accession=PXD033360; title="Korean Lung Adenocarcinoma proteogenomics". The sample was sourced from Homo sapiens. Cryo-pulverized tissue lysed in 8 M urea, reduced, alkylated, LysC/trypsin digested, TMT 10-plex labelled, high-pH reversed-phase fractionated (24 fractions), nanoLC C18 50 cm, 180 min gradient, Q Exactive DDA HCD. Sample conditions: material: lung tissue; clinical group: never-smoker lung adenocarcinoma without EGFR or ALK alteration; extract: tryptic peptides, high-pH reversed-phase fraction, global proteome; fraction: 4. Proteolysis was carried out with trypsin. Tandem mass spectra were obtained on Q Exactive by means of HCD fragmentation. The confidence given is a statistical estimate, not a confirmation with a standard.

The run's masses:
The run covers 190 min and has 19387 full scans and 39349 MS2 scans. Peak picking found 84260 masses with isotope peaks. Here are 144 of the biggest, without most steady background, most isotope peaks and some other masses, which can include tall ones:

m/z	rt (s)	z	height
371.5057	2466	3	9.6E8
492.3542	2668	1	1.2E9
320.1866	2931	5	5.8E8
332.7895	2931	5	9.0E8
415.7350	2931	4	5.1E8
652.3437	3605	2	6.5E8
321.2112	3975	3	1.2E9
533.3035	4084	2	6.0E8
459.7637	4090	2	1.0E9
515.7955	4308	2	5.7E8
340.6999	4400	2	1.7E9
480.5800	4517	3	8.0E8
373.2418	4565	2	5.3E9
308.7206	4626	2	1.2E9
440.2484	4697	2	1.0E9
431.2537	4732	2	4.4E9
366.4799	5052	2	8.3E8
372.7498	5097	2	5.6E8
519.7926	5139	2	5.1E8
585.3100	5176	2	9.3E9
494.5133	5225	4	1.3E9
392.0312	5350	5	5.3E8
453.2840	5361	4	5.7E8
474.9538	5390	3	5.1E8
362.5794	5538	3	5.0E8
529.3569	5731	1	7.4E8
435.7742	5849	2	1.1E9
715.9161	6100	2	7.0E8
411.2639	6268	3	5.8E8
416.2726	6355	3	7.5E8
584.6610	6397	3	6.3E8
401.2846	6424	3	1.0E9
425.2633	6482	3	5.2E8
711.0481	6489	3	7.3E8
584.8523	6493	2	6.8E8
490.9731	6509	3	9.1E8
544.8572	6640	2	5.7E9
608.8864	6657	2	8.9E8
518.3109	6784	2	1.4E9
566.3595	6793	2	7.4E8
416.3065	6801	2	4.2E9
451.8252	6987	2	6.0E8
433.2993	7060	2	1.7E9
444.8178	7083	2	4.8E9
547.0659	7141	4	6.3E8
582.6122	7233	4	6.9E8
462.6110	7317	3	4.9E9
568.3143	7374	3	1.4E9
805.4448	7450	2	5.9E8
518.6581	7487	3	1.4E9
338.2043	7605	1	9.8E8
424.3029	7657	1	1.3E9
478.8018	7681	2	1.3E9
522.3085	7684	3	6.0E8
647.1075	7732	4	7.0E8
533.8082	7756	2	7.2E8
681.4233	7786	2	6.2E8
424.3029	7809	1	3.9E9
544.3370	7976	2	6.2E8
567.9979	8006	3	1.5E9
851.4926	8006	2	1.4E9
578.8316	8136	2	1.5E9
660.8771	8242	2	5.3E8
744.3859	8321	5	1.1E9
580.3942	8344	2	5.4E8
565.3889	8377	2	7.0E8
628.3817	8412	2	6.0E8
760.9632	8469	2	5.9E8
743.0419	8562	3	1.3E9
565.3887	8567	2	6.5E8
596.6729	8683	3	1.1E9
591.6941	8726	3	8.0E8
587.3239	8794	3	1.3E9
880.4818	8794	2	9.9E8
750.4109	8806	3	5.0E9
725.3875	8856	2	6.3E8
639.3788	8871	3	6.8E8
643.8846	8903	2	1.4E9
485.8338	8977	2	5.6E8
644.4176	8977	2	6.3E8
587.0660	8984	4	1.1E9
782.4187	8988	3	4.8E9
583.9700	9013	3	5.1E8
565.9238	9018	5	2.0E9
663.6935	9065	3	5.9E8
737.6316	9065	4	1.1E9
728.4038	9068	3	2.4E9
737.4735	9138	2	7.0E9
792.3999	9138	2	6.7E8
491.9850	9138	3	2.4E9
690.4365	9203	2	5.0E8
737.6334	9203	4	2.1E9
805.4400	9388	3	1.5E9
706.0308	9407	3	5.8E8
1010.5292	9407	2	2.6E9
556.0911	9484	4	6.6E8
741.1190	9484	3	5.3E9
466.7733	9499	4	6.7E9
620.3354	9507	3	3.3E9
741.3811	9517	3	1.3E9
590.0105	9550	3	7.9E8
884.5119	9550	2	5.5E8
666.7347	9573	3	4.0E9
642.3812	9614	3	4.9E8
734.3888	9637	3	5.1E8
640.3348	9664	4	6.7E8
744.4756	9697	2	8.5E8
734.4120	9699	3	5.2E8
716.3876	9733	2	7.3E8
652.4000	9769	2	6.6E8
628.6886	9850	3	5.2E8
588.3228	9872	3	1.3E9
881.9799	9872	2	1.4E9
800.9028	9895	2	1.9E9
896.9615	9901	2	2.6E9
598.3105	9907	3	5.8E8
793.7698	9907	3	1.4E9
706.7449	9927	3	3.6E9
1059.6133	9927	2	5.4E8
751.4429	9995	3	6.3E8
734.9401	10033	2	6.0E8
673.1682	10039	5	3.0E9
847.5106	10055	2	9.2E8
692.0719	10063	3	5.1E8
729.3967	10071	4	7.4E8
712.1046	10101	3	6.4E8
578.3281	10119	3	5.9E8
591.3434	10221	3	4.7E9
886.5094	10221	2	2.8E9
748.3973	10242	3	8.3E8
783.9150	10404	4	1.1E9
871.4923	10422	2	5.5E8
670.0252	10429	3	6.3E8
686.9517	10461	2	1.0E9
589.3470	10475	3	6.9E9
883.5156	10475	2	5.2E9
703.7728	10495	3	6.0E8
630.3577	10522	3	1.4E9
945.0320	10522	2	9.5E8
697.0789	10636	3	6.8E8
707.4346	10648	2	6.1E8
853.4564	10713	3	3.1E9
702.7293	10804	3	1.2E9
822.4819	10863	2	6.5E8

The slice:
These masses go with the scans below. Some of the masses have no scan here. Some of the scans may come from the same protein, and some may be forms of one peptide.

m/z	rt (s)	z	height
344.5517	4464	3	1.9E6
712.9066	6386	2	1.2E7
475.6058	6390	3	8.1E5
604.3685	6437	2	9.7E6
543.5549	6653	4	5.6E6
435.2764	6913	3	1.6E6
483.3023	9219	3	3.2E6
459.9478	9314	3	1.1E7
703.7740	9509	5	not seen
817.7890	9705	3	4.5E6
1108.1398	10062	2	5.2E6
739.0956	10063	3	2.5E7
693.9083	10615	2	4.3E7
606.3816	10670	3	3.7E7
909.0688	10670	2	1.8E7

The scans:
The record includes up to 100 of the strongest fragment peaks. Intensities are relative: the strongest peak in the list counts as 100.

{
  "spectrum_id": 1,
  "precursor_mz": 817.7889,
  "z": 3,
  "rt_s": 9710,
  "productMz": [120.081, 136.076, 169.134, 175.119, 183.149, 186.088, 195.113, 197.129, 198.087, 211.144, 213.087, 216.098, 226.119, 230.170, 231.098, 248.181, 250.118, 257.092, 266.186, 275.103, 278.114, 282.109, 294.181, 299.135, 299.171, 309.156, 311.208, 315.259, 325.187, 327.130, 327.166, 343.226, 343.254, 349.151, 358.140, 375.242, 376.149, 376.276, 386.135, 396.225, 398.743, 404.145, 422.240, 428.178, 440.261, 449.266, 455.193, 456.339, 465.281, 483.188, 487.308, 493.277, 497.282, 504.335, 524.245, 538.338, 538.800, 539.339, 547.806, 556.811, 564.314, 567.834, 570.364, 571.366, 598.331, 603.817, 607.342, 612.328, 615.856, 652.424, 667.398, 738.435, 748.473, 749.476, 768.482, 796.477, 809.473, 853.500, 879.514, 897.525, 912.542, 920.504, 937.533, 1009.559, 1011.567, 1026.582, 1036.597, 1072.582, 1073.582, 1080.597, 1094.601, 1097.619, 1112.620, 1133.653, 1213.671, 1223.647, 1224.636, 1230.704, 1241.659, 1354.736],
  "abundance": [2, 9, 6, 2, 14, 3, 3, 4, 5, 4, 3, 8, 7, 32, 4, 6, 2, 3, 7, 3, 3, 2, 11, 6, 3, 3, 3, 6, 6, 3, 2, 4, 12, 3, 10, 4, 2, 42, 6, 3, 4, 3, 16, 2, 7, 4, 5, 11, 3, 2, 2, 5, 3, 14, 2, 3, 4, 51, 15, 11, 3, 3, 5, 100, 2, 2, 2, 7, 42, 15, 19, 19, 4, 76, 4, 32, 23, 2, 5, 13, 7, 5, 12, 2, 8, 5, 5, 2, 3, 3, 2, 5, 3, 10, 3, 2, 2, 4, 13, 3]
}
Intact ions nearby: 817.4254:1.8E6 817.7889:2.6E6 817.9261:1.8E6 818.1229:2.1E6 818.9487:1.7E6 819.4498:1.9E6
Top candidate: (+229.16)-LLDPQTNTEIANYPIYK(+229.16)
Conf.: 0.99
Other contenders: nothing close
Assigned peaks: 376.276 -> y1; 539.339 -> y2; 652.424 -> y3; 749.476 -> y4; 375.242 -> y4^2+; 912.542 -> y5; 1026.582 -> y6; 1097.619 -> y7; 343.254 -> b1; 456.339 -> b2; 571.366 -> b3; 796.477 -> b5; 897.525 -> b6; 1011.567 -> b7; 1112.620 -> b8; 1241.659 -> b9; 1354.736 -> b10; 1009.559 -> y6-NH3; 1080.597 -> y7-NH3; 879.514 -> b6-H2O; 1094.601 -> b8-H2O; 1223.647 -> b9-H2O; 1224.636 -> b9-NH3; 315.259 -> a1; 768.482 -> a5; 1213.671 -> a9; 183.149 -> internal PI-CO; 186.088 -> internal AN; 198.087 -> internal TN-H2O; 211.144 -> internal PI; 213.087 -> internal DP; 216.098 -> internal TN; 226.119 -> internal PQ; 231.098 -> internal TE; 250.118 -> internal NY-CO; 278.114 -> internal NY; 299.171 -> internal IAN; 309.156 -> internal PQT-H2O; 327.166 -> internal PQT; 349.151 -> internal ANY; 136.076 -> immonium Y; 230.170 -> tag ion

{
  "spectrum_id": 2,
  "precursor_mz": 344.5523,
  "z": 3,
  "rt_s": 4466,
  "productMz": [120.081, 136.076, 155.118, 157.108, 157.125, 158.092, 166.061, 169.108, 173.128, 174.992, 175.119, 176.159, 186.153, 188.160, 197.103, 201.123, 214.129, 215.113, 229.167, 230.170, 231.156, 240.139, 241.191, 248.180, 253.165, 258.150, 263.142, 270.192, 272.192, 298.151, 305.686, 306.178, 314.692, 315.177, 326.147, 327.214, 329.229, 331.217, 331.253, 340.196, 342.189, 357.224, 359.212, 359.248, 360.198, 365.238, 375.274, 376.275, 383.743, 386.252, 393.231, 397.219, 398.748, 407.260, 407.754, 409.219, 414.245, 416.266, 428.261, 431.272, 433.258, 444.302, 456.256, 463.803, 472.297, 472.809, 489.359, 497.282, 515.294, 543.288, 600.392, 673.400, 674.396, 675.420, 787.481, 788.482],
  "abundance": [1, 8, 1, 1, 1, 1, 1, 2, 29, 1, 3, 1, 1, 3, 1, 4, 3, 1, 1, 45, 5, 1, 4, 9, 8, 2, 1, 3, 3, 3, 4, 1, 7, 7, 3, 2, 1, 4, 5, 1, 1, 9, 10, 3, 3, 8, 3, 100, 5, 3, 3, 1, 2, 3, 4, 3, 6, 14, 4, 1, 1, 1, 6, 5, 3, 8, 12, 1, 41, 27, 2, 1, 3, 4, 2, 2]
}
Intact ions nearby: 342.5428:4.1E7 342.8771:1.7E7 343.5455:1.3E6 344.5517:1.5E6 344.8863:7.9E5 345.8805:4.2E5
Top candidate: SLRGELK(+229.16)
Conf.: 0.99
Other contenders: nothing close
Assigned peaks: 376.275 -> y1; 489.359 -> y2; 675.420 -> y4; 416.266 -> y5^2+; 472.809 -> y6^2+; 201.123 -> b2; 357.224 -> b3; 414.245 -> b4; 543.288 -> b5; 359.248 -> y1-NH3; 600.392 -> y3-H2O; 407.260 -> y5-H2O^2+; 407.754 -> y5-NH3^2+; 463.803 -> y6-H2O^2+; 340.196 -> b3-NH3; 397.219 -> b4-NH3; 263.142 -> b5-H2O^2+; 173.128 -> a2; 329.229 -> a3; 386.252 -> a4; 515.294 -> a5; 214.129 -> internal RG; 270.192 -> internal LR; 327.214 -> internal LRG; 456.256 -> internal LRGE; 230.170 -> tag ion

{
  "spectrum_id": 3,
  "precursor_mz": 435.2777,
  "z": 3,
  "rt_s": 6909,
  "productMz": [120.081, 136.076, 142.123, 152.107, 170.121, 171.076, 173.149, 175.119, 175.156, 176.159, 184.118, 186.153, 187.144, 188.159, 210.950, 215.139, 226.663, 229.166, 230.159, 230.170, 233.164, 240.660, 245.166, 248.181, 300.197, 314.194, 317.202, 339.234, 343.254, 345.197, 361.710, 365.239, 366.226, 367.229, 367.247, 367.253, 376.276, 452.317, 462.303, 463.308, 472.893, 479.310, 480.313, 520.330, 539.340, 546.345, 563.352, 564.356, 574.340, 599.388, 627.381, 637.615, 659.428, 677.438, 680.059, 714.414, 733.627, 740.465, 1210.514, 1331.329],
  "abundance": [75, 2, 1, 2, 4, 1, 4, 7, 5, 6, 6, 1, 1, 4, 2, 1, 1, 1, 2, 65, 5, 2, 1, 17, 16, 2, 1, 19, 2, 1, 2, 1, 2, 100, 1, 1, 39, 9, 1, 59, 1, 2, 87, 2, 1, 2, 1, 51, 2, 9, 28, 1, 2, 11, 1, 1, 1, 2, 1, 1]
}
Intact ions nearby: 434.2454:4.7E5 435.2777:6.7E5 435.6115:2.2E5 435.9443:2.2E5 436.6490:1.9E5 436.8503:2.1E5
Top candidate: (+229.16)-HLFLTSK(+229.16)
Conf.: 0.99
Other contenders: nothing close
Assigned peaks: 376.276 -> y1; 463.308 -> y2; 564.356 -> y3; 677.438 -> y4; 367.229 -> b1; 184.118 -> b1^2+; 480.313 -> b2; 240.660 -> b2^2+; 627.381 -> b3; 314.194 -> b3^2+; 740.465 -> b4; 546.345 -> y3-H2O; 659.428 -> y4-H2O; 462.303 -> b2-H2O; 339.234 -> a1; 452.317 -> a2; 599.388 -> a3; 187.144 -> internal LT-CO; 215.139 -> internal LT; 120.081 -> immonium F; 230.170 -> tag ion

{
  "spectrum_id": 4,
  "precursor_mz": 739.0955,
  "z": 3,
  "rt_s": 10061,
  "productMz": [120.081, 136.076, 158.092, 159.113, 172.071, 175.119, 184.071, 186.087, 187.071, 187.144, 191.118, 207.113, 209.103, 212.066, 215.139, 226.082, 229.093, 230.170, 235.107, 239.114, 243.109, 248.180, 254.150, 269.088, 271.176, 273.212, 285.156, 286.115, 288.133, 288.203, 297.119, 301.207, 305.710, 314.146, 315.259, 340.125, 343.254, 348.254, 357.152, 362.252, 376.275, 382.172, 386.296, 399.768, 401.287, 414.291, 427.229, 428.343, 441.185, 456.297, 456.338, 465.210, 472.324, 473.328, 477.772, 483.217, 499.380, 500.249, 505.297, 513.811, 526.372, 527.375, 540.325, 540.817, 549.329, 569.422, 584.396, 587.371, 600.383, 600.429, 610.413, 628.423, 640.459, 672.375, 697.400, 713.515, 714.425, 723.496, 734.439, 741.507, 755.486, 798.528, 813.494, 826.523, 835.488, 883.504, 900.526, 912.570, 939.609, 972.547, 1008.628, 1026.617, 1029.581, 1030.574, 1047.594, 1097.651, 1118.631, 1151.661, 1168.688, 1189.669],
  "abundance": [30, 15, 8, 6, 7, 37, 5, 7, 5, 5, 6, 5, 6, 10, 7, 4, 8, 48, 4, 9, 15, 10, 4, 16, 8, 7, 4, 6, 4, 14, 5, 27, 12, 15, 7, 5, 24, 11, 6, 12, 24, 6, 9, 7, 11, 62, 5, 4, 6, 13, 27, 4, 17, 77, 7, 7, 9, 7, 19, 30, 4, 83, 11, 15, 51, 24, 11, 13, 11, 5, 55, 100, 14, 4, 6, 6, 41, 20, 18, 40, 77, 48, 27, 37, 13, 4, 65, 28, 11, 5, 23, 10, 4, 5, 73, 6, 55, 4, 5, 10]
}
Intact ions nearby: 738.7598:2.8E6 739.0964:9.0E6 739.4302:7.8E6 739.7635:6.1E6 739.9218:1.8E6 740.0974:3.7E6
Top candidate: (+229.16)-ALITLGNNAAFSVNQAIIR
Conf.: 0.99
Other contenders: nothing close
Assigned peaks: 175.119 -> y1; 288.203 -> y2; 401.287 -> y3; 472.324 -> y4; 600.383 -> y5; 714.425 -> y6; 813.494 -> y7; 900.526 -> y8; 1047.594 -> y9; 1118.631 -> y10; 1189.669 -> y11; 301.207 -> b1; 414.291 -> b2; 527.375 -> b3; 628.423 -> b4; 741.507 -> b5; 798.528 -> b6; 912.570 -> b7; 1026.617 -> b8; 1097.651 -> b9; 1168.688 -> b10; 158.092 -> y1-NH3; 271.176 -> y2-NH3; 697.400 -> y6-NH3; 883.504 -> y8-NH3; 1029.581 -> y9-H2O; 1030.574 -> y9-NH3; 610.413 -> b4-H2O; 723.496 -> b5-H2O; 1151.661 -> b10-NH3; 273.212 -> a1; 386.296 -> a2; 499.380 -> a3; 600.429 -> a4; 713.515 -> a5; 172.071 -> internal GN; 186.087 -> internal NA; 187.144 -> internal IT-CO; 207.113 -> internal FS-CO; 215.139 -> internal IT; 229.093 -> internal NN; 235.107 -> internal FS; 243.109 -> internal NQ; 285.156 -> internal LGN; 286.115 -> internal GNN; 314.146 -> internal NQA; 357.152 -> internal GNNA; 427.229 -> internal NQAI; 120.081 -> immonium F; 230.170 -> tag ion

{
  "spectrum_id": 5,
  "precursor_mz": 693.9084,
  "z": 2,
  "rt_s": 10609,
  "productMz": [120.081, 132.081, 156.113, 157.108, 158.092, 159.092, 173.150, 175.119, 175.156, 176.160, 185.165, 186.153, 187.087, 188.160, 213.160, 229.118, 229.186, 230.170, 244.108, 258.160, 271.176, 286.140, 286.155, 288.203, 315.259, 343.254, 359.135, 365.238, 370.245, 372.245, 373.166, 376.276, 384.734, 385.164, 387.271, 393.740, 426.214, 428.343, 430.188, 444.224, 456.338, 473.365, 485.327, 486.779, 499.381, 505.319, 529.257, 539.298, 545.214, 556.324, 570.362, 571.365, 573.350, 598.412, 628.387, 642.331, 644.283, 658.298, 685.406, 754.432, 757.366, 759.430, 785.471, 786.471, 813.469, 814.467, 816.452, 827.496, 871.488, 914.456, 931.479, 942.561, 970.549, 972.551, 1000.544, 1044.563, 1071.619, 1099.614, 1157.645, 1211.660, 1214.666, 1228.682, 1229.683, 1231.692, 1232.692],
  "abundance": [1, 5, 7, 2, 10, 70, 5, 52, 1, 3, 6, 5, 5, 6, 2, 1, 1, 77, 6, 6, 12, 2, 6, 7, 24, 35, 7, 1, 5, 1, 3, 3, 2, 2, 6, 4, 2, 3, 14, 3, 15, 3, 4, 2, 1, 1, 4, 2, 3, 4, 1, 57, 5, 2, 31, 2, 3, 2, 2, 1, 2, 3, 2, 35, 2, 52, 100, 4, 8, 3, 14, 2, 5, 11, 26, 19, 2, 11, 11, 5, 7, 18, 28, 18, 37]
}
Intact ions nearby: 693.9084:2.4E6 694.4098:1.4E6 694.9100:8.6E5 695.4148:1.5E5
Top candidate: (+229.16)-LLDGWWVIR
Conf.: 0.99
Other contenders: nothing close
Assigned peaks: 175.119 -> y1; 288.203 -> y2; 387.271 -> y3; 573.350 -> y4; 759.430 -> y5; 816.452 -> y6; 931.479 -> y7; 1044.563 -> y8; 343.254 -> b1; 456.338 -> b2; 571.365 -> b3; 628.387 -> b4; 814.467 -> b5; 1000.544 -> b6; 1099.614 -> b7; 157.108 -> y1-H2O; 158.092 -> y1-NH3; 271.176 -> y2-NH3; 370.245 -> y3-NH3; 556.324 -> y4-NH3; 914.456 -> y7-NH3; 315.259 -> a1; 428.343 -> a2; 786.471 -> a5; 972.551 -> a6; 1071.619 -> a7; 185.165 -> internal VI-CO; 213.160 -> internal VI; 229.118 -> internal LD; 244.108 -> internal GW; 258.160 -> internal WV-CO; 286.140 -> internal LDG; 286.155 -> internal WV; 359.135 -> internal DGW; 373.166 -> internal WW; 430.188 -> internal GWW; 529.257 -> internal GWWV; 545.214 -> internal DGWW; 159.092 -> immonium W; 230.170 -> tag ion

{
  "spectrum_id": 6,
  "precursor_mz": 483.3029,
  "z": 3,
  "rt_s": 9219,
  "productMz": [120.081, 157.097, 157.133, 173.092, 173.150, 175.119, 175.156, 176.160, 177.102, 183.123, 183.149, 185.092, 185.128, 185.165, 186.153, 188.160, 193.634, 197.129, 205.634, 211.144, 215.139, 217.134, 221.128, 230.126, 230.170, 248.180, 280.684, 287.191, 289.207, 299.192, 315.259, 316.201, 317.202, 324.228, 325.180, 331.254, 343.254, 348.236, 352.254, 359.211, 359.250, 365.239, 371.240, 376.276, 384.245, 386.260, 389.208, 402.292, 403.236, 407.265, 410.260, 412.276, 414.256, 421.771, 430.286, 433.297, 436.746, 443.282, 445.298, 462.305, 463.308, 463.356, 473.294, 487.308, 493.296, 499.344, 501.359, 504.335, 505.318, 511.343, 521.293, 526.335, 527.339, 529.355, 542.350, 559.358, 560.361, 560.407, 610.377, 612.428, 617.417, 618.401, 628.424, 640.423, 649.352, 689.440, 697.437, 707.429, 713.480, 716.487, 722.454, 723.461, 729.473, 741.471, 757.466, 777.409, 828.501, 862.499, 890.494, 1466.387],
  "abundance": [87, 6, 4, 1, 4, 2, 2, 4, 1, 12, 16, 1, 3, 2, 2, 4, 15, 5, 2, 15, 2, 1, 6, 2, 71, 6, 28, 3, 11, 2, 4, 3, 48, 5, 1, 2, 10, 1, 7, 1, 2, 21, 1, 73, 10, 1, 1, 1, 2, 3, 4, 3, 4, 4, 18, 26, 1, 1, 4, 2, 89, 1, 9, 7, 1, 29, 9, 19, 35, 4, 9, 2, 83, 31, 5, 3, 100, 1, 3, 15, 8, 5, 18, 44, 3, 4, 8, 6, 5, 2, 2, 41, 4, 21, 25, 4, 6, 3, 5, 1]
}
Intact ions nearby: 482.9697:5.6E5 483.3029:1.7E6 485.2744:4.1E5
Top candidate: (+229.16)-SPLLTFPSK(+229.16)
Conf.: 0.99
Other contenders: nothing close
Assigned peaks: 376.276 -> y1; 463.308 -> y2; 560.361 -> y3; 280.684 -> y3^2+; 707.429 -> y4; 317.202 -> b1; 414.256 -> b2; 527.339 -> b3; 640.423 -> b4; 741.471 -> b5; 359.250 -> y1-NH3; 445.298 -> y2-H2O; 542.350 -> y3-H2O; 723.461 -> b5-H2O; 289.207 -> a1; 386.260 -> a2; 499.344 -> a3; 612.428 -> a4; 713.480 -> a5; 157.097 -> internal PS-CO; 183.149 -> internal PL-CO; 185.092 -> internal PS; 197.129 -> internal LT-H2O; 211.144 -> internal PL; 215.139 -> internal LT; 324.228 -> internal PLL; 120.081 -> immonium F; 230.170 -> tag ion

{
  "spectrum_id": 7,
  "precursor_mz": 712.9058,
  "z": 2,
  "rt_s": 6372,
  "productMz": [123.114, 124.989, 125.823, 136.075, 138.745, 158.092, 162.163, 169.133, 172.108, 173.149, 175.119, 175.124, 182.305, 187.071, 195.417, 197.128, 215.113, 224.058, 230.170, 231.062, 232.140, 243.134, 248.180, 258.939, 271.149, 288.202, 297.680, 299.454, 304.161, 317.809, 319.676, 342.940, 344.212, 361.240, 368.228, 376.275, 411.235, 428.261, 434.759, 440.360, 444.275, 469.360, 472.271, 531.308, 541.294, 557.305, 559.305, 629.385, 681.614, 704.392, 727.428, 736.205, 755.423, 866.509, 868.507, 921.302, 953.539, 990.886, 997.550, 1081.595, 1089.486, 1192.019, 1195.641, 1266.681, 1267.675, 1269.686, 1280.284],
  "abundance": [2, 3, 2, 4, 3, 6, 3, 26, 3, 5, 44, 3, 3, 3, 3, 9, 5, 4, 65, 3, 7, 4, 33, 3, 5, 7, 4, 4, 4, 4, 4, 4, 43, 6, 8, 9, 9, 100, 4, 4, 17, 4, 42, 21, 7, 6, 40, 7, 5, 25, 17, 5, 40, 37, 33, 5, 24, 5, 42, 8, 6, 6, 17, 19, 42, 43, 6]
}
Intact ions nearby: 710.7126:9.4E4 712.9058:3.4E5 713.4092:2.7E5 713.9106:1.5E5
Top candidate: (+229.16)-NQSPVLEPVGR
Conf.: 0.99
Other contenders: nothing close
Assigned peaks: 175.119 -> y1; 232.140 -> y2; 428.261 -> y4; 557.305 -> y5; 866.509 -> y8; 953.539 -> y9; 1081.595 -> y10; 344.212 -> b1; 472.271 -> b2; 559.305 -> b3; 755.423 -> b5; 868.507 -> b6; 997.550 -> b7; 158.092 -> y1-NH3; 215.113 -> y2-NH3; 411.235 -> y4-NH3; 444.275 -> a2; 531.308 -> a3; 727.428 -> a5; 704.392 -> parent-NH3^2+; 169.133 -> internal PV-CO; 197.128 -> internal PV; 243.134 -> internal LE; 230.170 -> tag ion

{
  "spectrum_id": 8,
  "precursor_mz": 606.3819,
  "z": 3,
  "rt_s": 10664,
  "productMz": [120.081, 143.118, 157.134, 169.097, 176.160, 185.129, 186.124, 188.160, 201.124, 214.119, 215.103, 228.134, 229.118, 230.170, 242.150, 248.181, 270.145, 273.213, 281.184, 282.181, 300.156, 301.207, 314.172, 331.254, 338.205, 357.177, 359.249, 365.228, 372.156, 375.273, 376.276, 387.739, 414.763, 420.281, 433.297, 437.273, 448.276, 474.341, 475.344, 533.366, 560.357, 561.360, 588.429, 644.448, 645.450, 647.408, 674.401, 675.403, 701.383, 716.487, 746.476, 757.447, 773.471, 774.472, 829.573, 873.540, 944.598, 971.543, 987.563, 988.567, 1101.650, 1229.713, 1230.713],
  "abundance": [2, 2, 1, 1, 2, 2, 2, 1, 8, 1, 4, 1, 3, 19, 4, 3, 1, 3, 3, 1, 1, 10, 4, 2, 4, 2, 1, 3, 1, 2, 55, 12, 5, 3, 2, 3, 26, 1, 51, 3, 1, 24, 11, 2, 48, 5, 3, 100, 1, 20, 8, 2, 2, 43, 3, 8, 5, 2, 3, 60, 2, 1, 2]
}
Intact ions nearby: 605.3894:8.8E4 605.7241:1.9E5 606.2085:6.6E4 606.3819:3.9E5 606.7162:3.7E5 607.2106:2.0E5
Top candidate: (+229.16)-AFLNVVDIAGLVK(+229.16)
Conf.: 0.99
Other contenders: nothing close
Assigned peaks: 376.276 -> y1; 475.344 -> y2; 588.429 -> y3; 645.450 -> y4; 716.487 -> y5; 829.573 -> y6; 944.598 -> y7; 301.207 -> b1; 448.276 -> b2; 561.360 -> b3; 675.403 -> b4; 774.472 -> b5; 873.540 -> b6; 988.567 -> b7; 1101.650 -> b8; 1229.713 -> b10; 359.249 -> y1-NH3; 757.447 -> b5-NH3; 971.543 -> b7-NH3; 273.213 -> a1; 420.281 -> a2; 533.366 -> a3; 647.408 -> a4; 746.476 -> a5; 157.134 -> internal IA-CO; 185.129 -> internal IA; 186.124 -> internal NV-CO; 201.124 -> internal DI-CO; 214.119 -> internal NV; 215.103 -> internal VD; 228.134 -> internal LN; 229.118 -> internal DI; 242.150 -> internal IAG; 300.156 -> internal DIA; 314.172 -> internal VVD; 357.177 -> internal DIAG; 120.081 -> immonium F; 230.170 -> tag ion; 1230.713 -> b10 iso1

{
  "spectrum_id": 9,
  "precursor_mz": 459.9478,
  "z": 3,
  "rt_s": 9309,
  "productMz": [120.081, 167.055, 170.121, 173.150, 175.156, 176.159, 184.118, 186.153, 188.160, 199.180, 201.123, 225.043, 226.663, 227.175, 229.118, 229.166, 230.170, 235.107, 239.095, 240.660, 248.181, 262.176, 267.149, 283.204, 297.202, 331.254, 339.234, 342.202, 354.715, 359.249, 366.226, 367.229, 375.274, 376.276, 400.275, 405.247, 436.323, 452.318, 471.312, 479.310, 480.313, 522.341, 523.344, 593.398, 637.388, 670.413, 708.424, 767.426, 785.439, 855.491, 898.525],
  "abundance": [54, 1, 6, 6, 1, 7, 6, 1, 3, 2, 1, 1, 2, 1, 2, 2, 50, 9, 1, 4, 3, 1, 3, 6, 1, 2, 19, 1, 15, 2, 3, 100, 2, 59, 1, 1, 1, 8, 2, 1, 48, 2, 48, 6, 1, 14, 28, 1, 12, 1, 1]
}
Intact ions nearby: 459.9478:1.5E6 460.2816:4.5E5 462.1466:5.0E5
Top candidate: (+229.16)-HLLDFFK(+229.16)
Conf.: 0.98
Other contenders: nothing close
Assigned peaks: 376.276 -> y1; 523.344 -> y2; 262.176 -> y2^2+; 670.413 -> y3; 785.439 -> y4; 898.525 -> y5; 367.229 -> b1; 184.118 -> b1^2+; 480.313 -> b2; 240.660 -> b2^2+; 593.398 -> b3; 297.202 -> b3^2+; 708.424 -> b4; 354.715 -> b4^2+; 855.491 -> b5; 359.249 -> y1-NH3; 767.426 -> y4-H2O; 339.234 -> a1; 452.318 -> a2; 199.180 -> internal LL-CO; 201.123 -> internal LD-CO; 227.175 -> internal LL; 229.118 -> internal LD; 342.202 -> internal LLD; 120.081 -> immonium F; 230.170 -> tag ion

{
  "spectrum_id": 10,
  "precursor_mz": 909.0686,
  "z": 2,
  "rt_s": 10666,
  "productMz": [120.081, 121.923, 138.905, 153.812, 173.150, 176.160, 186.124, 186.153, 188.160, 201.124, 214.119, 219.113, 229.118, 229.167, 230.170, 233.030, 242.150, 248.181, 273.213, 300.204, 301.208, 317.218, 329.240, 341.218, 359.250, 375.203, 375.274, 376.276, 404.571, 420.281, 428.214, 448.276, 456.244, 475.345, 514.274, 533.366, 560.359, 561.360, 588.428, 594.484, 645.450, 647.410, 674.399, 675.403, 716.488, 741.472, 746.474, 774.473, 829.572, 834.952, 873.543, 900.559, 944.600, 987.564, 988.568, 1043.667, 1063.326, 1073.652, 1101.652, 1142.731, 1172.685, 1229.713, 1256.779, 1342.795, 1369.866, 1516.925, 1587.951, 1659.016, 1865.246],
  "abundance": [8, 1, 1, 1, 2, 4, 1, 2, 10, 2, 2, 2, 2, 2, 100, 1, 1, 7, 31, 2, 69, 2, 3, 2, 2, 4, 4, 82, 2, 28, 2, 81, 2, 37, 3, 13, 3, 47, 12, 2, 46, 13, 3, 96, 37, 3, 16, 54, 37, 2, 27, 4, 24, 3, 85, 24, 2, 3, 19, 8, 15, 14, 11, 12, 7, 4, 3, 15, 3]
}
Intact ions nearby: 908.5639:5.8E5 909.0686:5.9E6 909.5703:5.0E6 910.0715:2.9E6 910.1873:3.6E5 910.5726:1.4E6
Same neutral mass as scan 8, at another charge and at about the same time. Shared peaks include that scan's b10, y1, y2, y3, y4, y5, y6 and y7.
Top candidate: (+229.16)-AFLNVVDIAGLVK(+229.16)
Conf.: 0.99
Other contenders: nothing close
Assigned peaks: 376.276 -> y1; 475.345 -> y2; 588.428 -> y3; 645.450 -> y4; 716.488 -> y5; 829.572 -> y6; 944.600 -> y7; 1043.667 -> y8; 1142.731 -> y9; 1256.779 -> y10; 1369.866 -> y11; 1516.925 -> y12; 301.208 -> b1; 448.276 -> b2; 561.360 -> b3; 675.403 -> b4; 774.473 -> b5; 873.543 -> b6; 988.568 -> b7; 1101.652 -> b8; 1172.685 -> b9; 1229.713 -> b10; 1342.795 -> b11; 359.250 -> y1-NH3; 273.213 -> a1; 420.281 -> a2; 533.366 -> a3; 647.410 -> a4; 746.474 -> a5; 1073.652 -> a8; 900.559 -> parent-NH3^2+; 186.124 -> internal NV-CO; 201.124 -> internal DI-CO; 214.119 -> internal NV; 229.118 -> internal DI; 242.150 -> internal IAG; 341.218 -> internal AGLV; 375.203 -> internal FLN; 428.214 -> internal NVVD; 120.081 -> immonium F; 230.170 -> tag ion

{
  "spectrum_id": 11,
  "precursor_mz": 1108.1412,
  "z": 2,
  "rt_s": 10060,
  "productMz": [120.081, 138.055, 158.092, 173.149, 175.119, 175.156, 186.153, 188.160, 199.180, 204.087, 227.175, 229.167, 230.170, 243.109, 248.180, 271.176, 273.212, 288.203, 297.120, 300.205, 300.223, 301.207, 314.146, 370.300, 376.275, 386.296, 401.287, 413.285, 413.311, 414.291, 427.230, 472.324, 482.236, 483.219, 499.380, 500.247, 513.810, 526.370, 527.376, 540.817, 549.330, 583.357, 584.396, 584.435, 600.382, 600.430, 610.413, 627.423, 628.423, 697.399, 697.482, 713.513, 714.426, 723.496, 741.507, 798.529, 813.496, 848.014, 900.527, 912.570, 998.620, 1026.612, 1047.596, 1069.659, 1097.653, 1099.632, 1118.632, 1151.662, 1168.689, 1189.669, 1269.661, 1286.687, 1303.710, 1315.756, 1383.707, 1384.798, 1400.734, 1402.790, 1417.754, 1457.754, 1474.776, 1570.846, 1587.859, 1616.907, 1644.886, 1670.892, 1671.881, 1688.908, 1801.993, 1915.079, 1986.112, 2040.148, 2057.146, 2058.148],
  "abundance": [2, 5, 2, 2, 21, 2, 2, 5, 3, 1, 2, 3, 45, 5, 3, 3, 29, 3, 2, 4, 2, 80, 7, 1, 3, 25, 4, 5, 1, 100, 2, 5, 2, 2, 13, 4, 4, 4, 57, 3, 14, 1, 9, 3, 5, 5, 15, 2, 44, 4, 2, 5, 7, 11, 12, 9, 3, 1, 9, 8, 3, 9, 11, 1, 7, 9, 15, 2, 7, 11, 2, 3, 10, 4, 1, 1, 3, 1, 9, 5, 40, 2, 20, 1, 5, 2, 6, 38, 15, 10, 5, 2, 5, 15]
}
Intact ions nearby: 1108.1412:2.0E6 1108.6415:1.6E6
The same neutral mass as scan 4, in a different charge state and at about the same time. Shared peaks include that scan's y4, y5, y6, y7, y8, y9, y10 and y11.
Top candidate: (+229.16)-ALITLGNNAAFSVNQAIIR
Conf.: 0.99
Other contenders: nothing close
Assigned peaks: 175.119 -> y1; 288.203 -> y2; 401.287 -> y3; 472.324 -> y4; 600.382 -> y5; 714.426 -> y6; 813.496 -> y7; 900.527 -> y8; 1047.596 -> y9; 1118.632 -> y10; 1189.669 -> y11; 1303.710 -> y12; 1417.754 -> y13; 1474.776 -> y14; 1587.859 -> y15; 1688.908 -> y16; 1801.993 -> y17; 1915.079 -> y18; 301.207 -> b1; 414.291 -> b2; 527.376 -> b3; 628.423 -> b4; 741.507 -> b5; 798.529 -> b6; 912.570 -> b7; 1026.612 -> b8; 1097.653 -> b9; 1168.689 -> b10; 1315.756 -> b11; 1402.790 -> b12; 158.092 -> y1-NH3; 271.176 -> y2-NH3; 583.357 -> y5-NH3; 697.399 -> y6-NH3; 1286.687 -> y12-NH3; 1400.734 -> y13-NH3; 1457.754 -> y14-NH3; 1570.846 -> y15-NH3; 1670.892 -> y16-H2O; 1671.881 -> y16-NH3; 610.413 -> b4-H2O; 723.496 -> b5-H2O; 1151.662 -> b10-NH3; 273.212 -> a1; 386.296 -> a2; 499.380 -> a3; 600.430 -> a4; 713.513 -> a5; 998.620 -> a8; 1069.659 -> a9; 1099.632 -> parent-NH3^2+; 199.180 -> internal LI-CO; 227.175 -> internal LI; 243.109 -> internal NQ; 314.146 -> internal NQA; 427.230 -> internal NQAI; 120.081 -> immonium F; 230.170 -> tag ion

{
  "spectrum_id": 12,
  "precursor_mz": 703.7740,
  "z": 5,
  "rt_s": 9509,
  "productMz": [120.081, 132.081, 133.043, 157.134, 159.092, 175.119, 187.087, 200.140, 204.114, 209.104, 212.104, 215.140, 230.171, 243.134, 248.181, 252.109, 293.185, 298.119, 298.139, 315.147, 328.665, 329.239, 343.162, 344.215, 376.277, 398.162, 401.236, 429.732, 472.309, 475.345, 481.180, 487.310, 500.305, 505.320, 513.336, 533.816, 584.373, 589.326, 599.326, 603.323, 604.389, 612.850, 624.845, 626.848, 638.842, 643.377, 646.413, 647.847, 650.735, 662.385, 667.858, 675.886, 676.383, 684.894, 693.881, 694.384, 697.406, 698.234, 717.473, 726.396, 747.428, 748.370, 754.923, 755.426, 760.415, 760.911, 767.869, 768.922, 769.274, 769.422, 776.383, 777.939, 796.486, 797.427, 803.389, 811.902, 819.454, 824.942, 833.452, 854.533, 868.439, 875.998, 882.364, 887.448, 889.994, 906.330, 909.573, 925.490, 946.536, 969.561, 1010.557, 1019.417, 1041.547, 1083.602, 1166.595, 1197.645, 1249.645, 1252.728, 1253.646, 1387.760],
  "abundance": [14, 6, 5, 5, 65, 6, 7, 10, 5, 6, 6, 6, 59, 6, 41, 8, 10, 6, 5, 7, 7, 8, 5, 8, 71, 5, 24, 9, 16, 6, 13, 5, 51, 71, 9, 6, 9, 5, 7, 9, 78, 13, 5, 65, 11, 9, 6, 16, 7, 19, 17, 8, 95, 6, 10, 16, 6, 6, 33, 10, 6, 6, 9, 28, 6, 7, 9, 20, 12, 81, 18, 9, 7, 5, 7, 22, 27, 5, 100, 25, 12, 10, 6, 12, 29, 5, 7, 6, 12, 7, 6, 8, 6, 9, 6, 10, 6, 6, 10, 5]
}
Top candidate: (+229.16)-NGVPEALRGEVWQLLAGC(+57.02)HNNDHLVEK(+229.16) at M+1
Conf.: 0.99
Other contenders: nothing close
Assigned peaks: 376.277 -> y1; 505.320 -> y2; 604.389 -> y3; 717.473 -> y4; 854.533 -> y5; 969.561 -> y6; 1083.602 -> y7; 1197.645 -> y8; 599.326 -> y8^2+; 667.858 -> y9^2+; 776.383 -> y11^2+; 811.902 -> y12^2+; 868.439 -> y13^2+; 344.215 -> b1; 401.236 -> b2; 500.305 -> b3; 726.396 -> b5; 533.816 -> b8^2+; 626.848 -> b10^2+; 676.383 -> b11^2+; 769.422 -> b12^2+; 833.452 -> b13^2+; 889.994 -> b14^2+; 946.536 -> b15^2+; 1010.557 -> b17^2+; 887.448 -> b22^3+; 487.310 -> y2-H2O; 767.869 -> y11-NH3^2+; 803.389 -> y12-NH3^2+; 760.415 -> b12-H2O^2+; 760.911 -> b12-NH3^2+; 824.942 -> b13-NH3^2+; 472.309 -> a3; 252.109 -> internal HN; 298.139 -> internal PEA; 315.147 -> internal WQ; 481.180 -> internal HNND; 133.043 -> immonium C(cam); 159.092 -> immonium W; 230.171 -> tag ion

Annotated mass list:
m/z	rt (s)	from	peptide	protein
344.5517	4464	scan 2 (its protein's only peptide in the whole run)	SLRGELK(+229.16)	MTHFS (rests on one peptide)
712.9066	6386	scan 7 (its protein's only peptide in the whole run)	(+229.16)-NQSPVLEPVGR	RPS6KA3 (rests on one peptide)
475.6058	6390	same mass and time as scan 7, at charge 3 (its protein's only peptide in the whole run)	(+229.16)-NQSPVLEPVGR	RPS6KA3 (rests on one peptide)
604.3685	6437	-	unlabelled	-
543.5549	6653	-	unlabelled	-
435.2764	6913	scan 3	(+229.16)-HLFLTSK(+229.16)	OLA1
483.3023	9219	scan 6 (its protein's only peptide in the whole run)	(+229.16)-SPLLTFPSK(+229.16)	PI4KA (rests on one peptide)
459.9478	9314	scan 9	(+229.16)-HLLDFFK(+229.16)	NCF1B (or a close relative)
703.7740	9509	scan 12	(+229.16)-NGVPEALRGEVWQLLAGC(+57.02)HNNDHLVEK(+229.16) at M+1	RABGAP1
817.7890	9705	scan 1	(+229.16)-LLDPQTNTEIANYPIYK(+229.16)	RABGAP1
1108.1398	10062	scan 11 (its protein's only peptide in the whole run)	(+229.16)-ALITLGNNAAFSVNQAIIR	ARMC10 (rests on one peptide)
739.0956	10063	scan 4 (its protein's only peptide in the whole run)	(+229.16)-ALITLGNNAAFSVNQAIIR	ARMC10 (rests on one peptide)
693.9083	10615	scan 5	(+229.16)-LLDGWWVIR	NCF1B (or a close relative)
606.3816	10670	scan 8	(+229.16)-AFLNVVDIAGLVK(+229.16)	OLA1
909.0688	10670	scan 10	(+229.16)-AFLNVVDIAGLVK(+229.16)	OLA1

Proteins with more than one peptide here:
- Scans 1 and 12: 2 peptides of Rab GTPase-activating protein 1 (RABGAP1, Q9Y3P9). These scans cover residues 198-214 and 565-591 of its 1069 residues.
- Scans 3, 8 and 10: 2 peptides of Obg-like ATPase 1 (OLA1, Q9NTK5). These scans cover residues 86-98 and 217-223 of its 396 residues.
- Scans 5 and 9: 2 peptides of Putative neutrophil cytosol factor 1B (NCF1B, A6NI72). These scans cover residues 114-120 and 260-268 of its 391 residues. Each could also come from a close relative.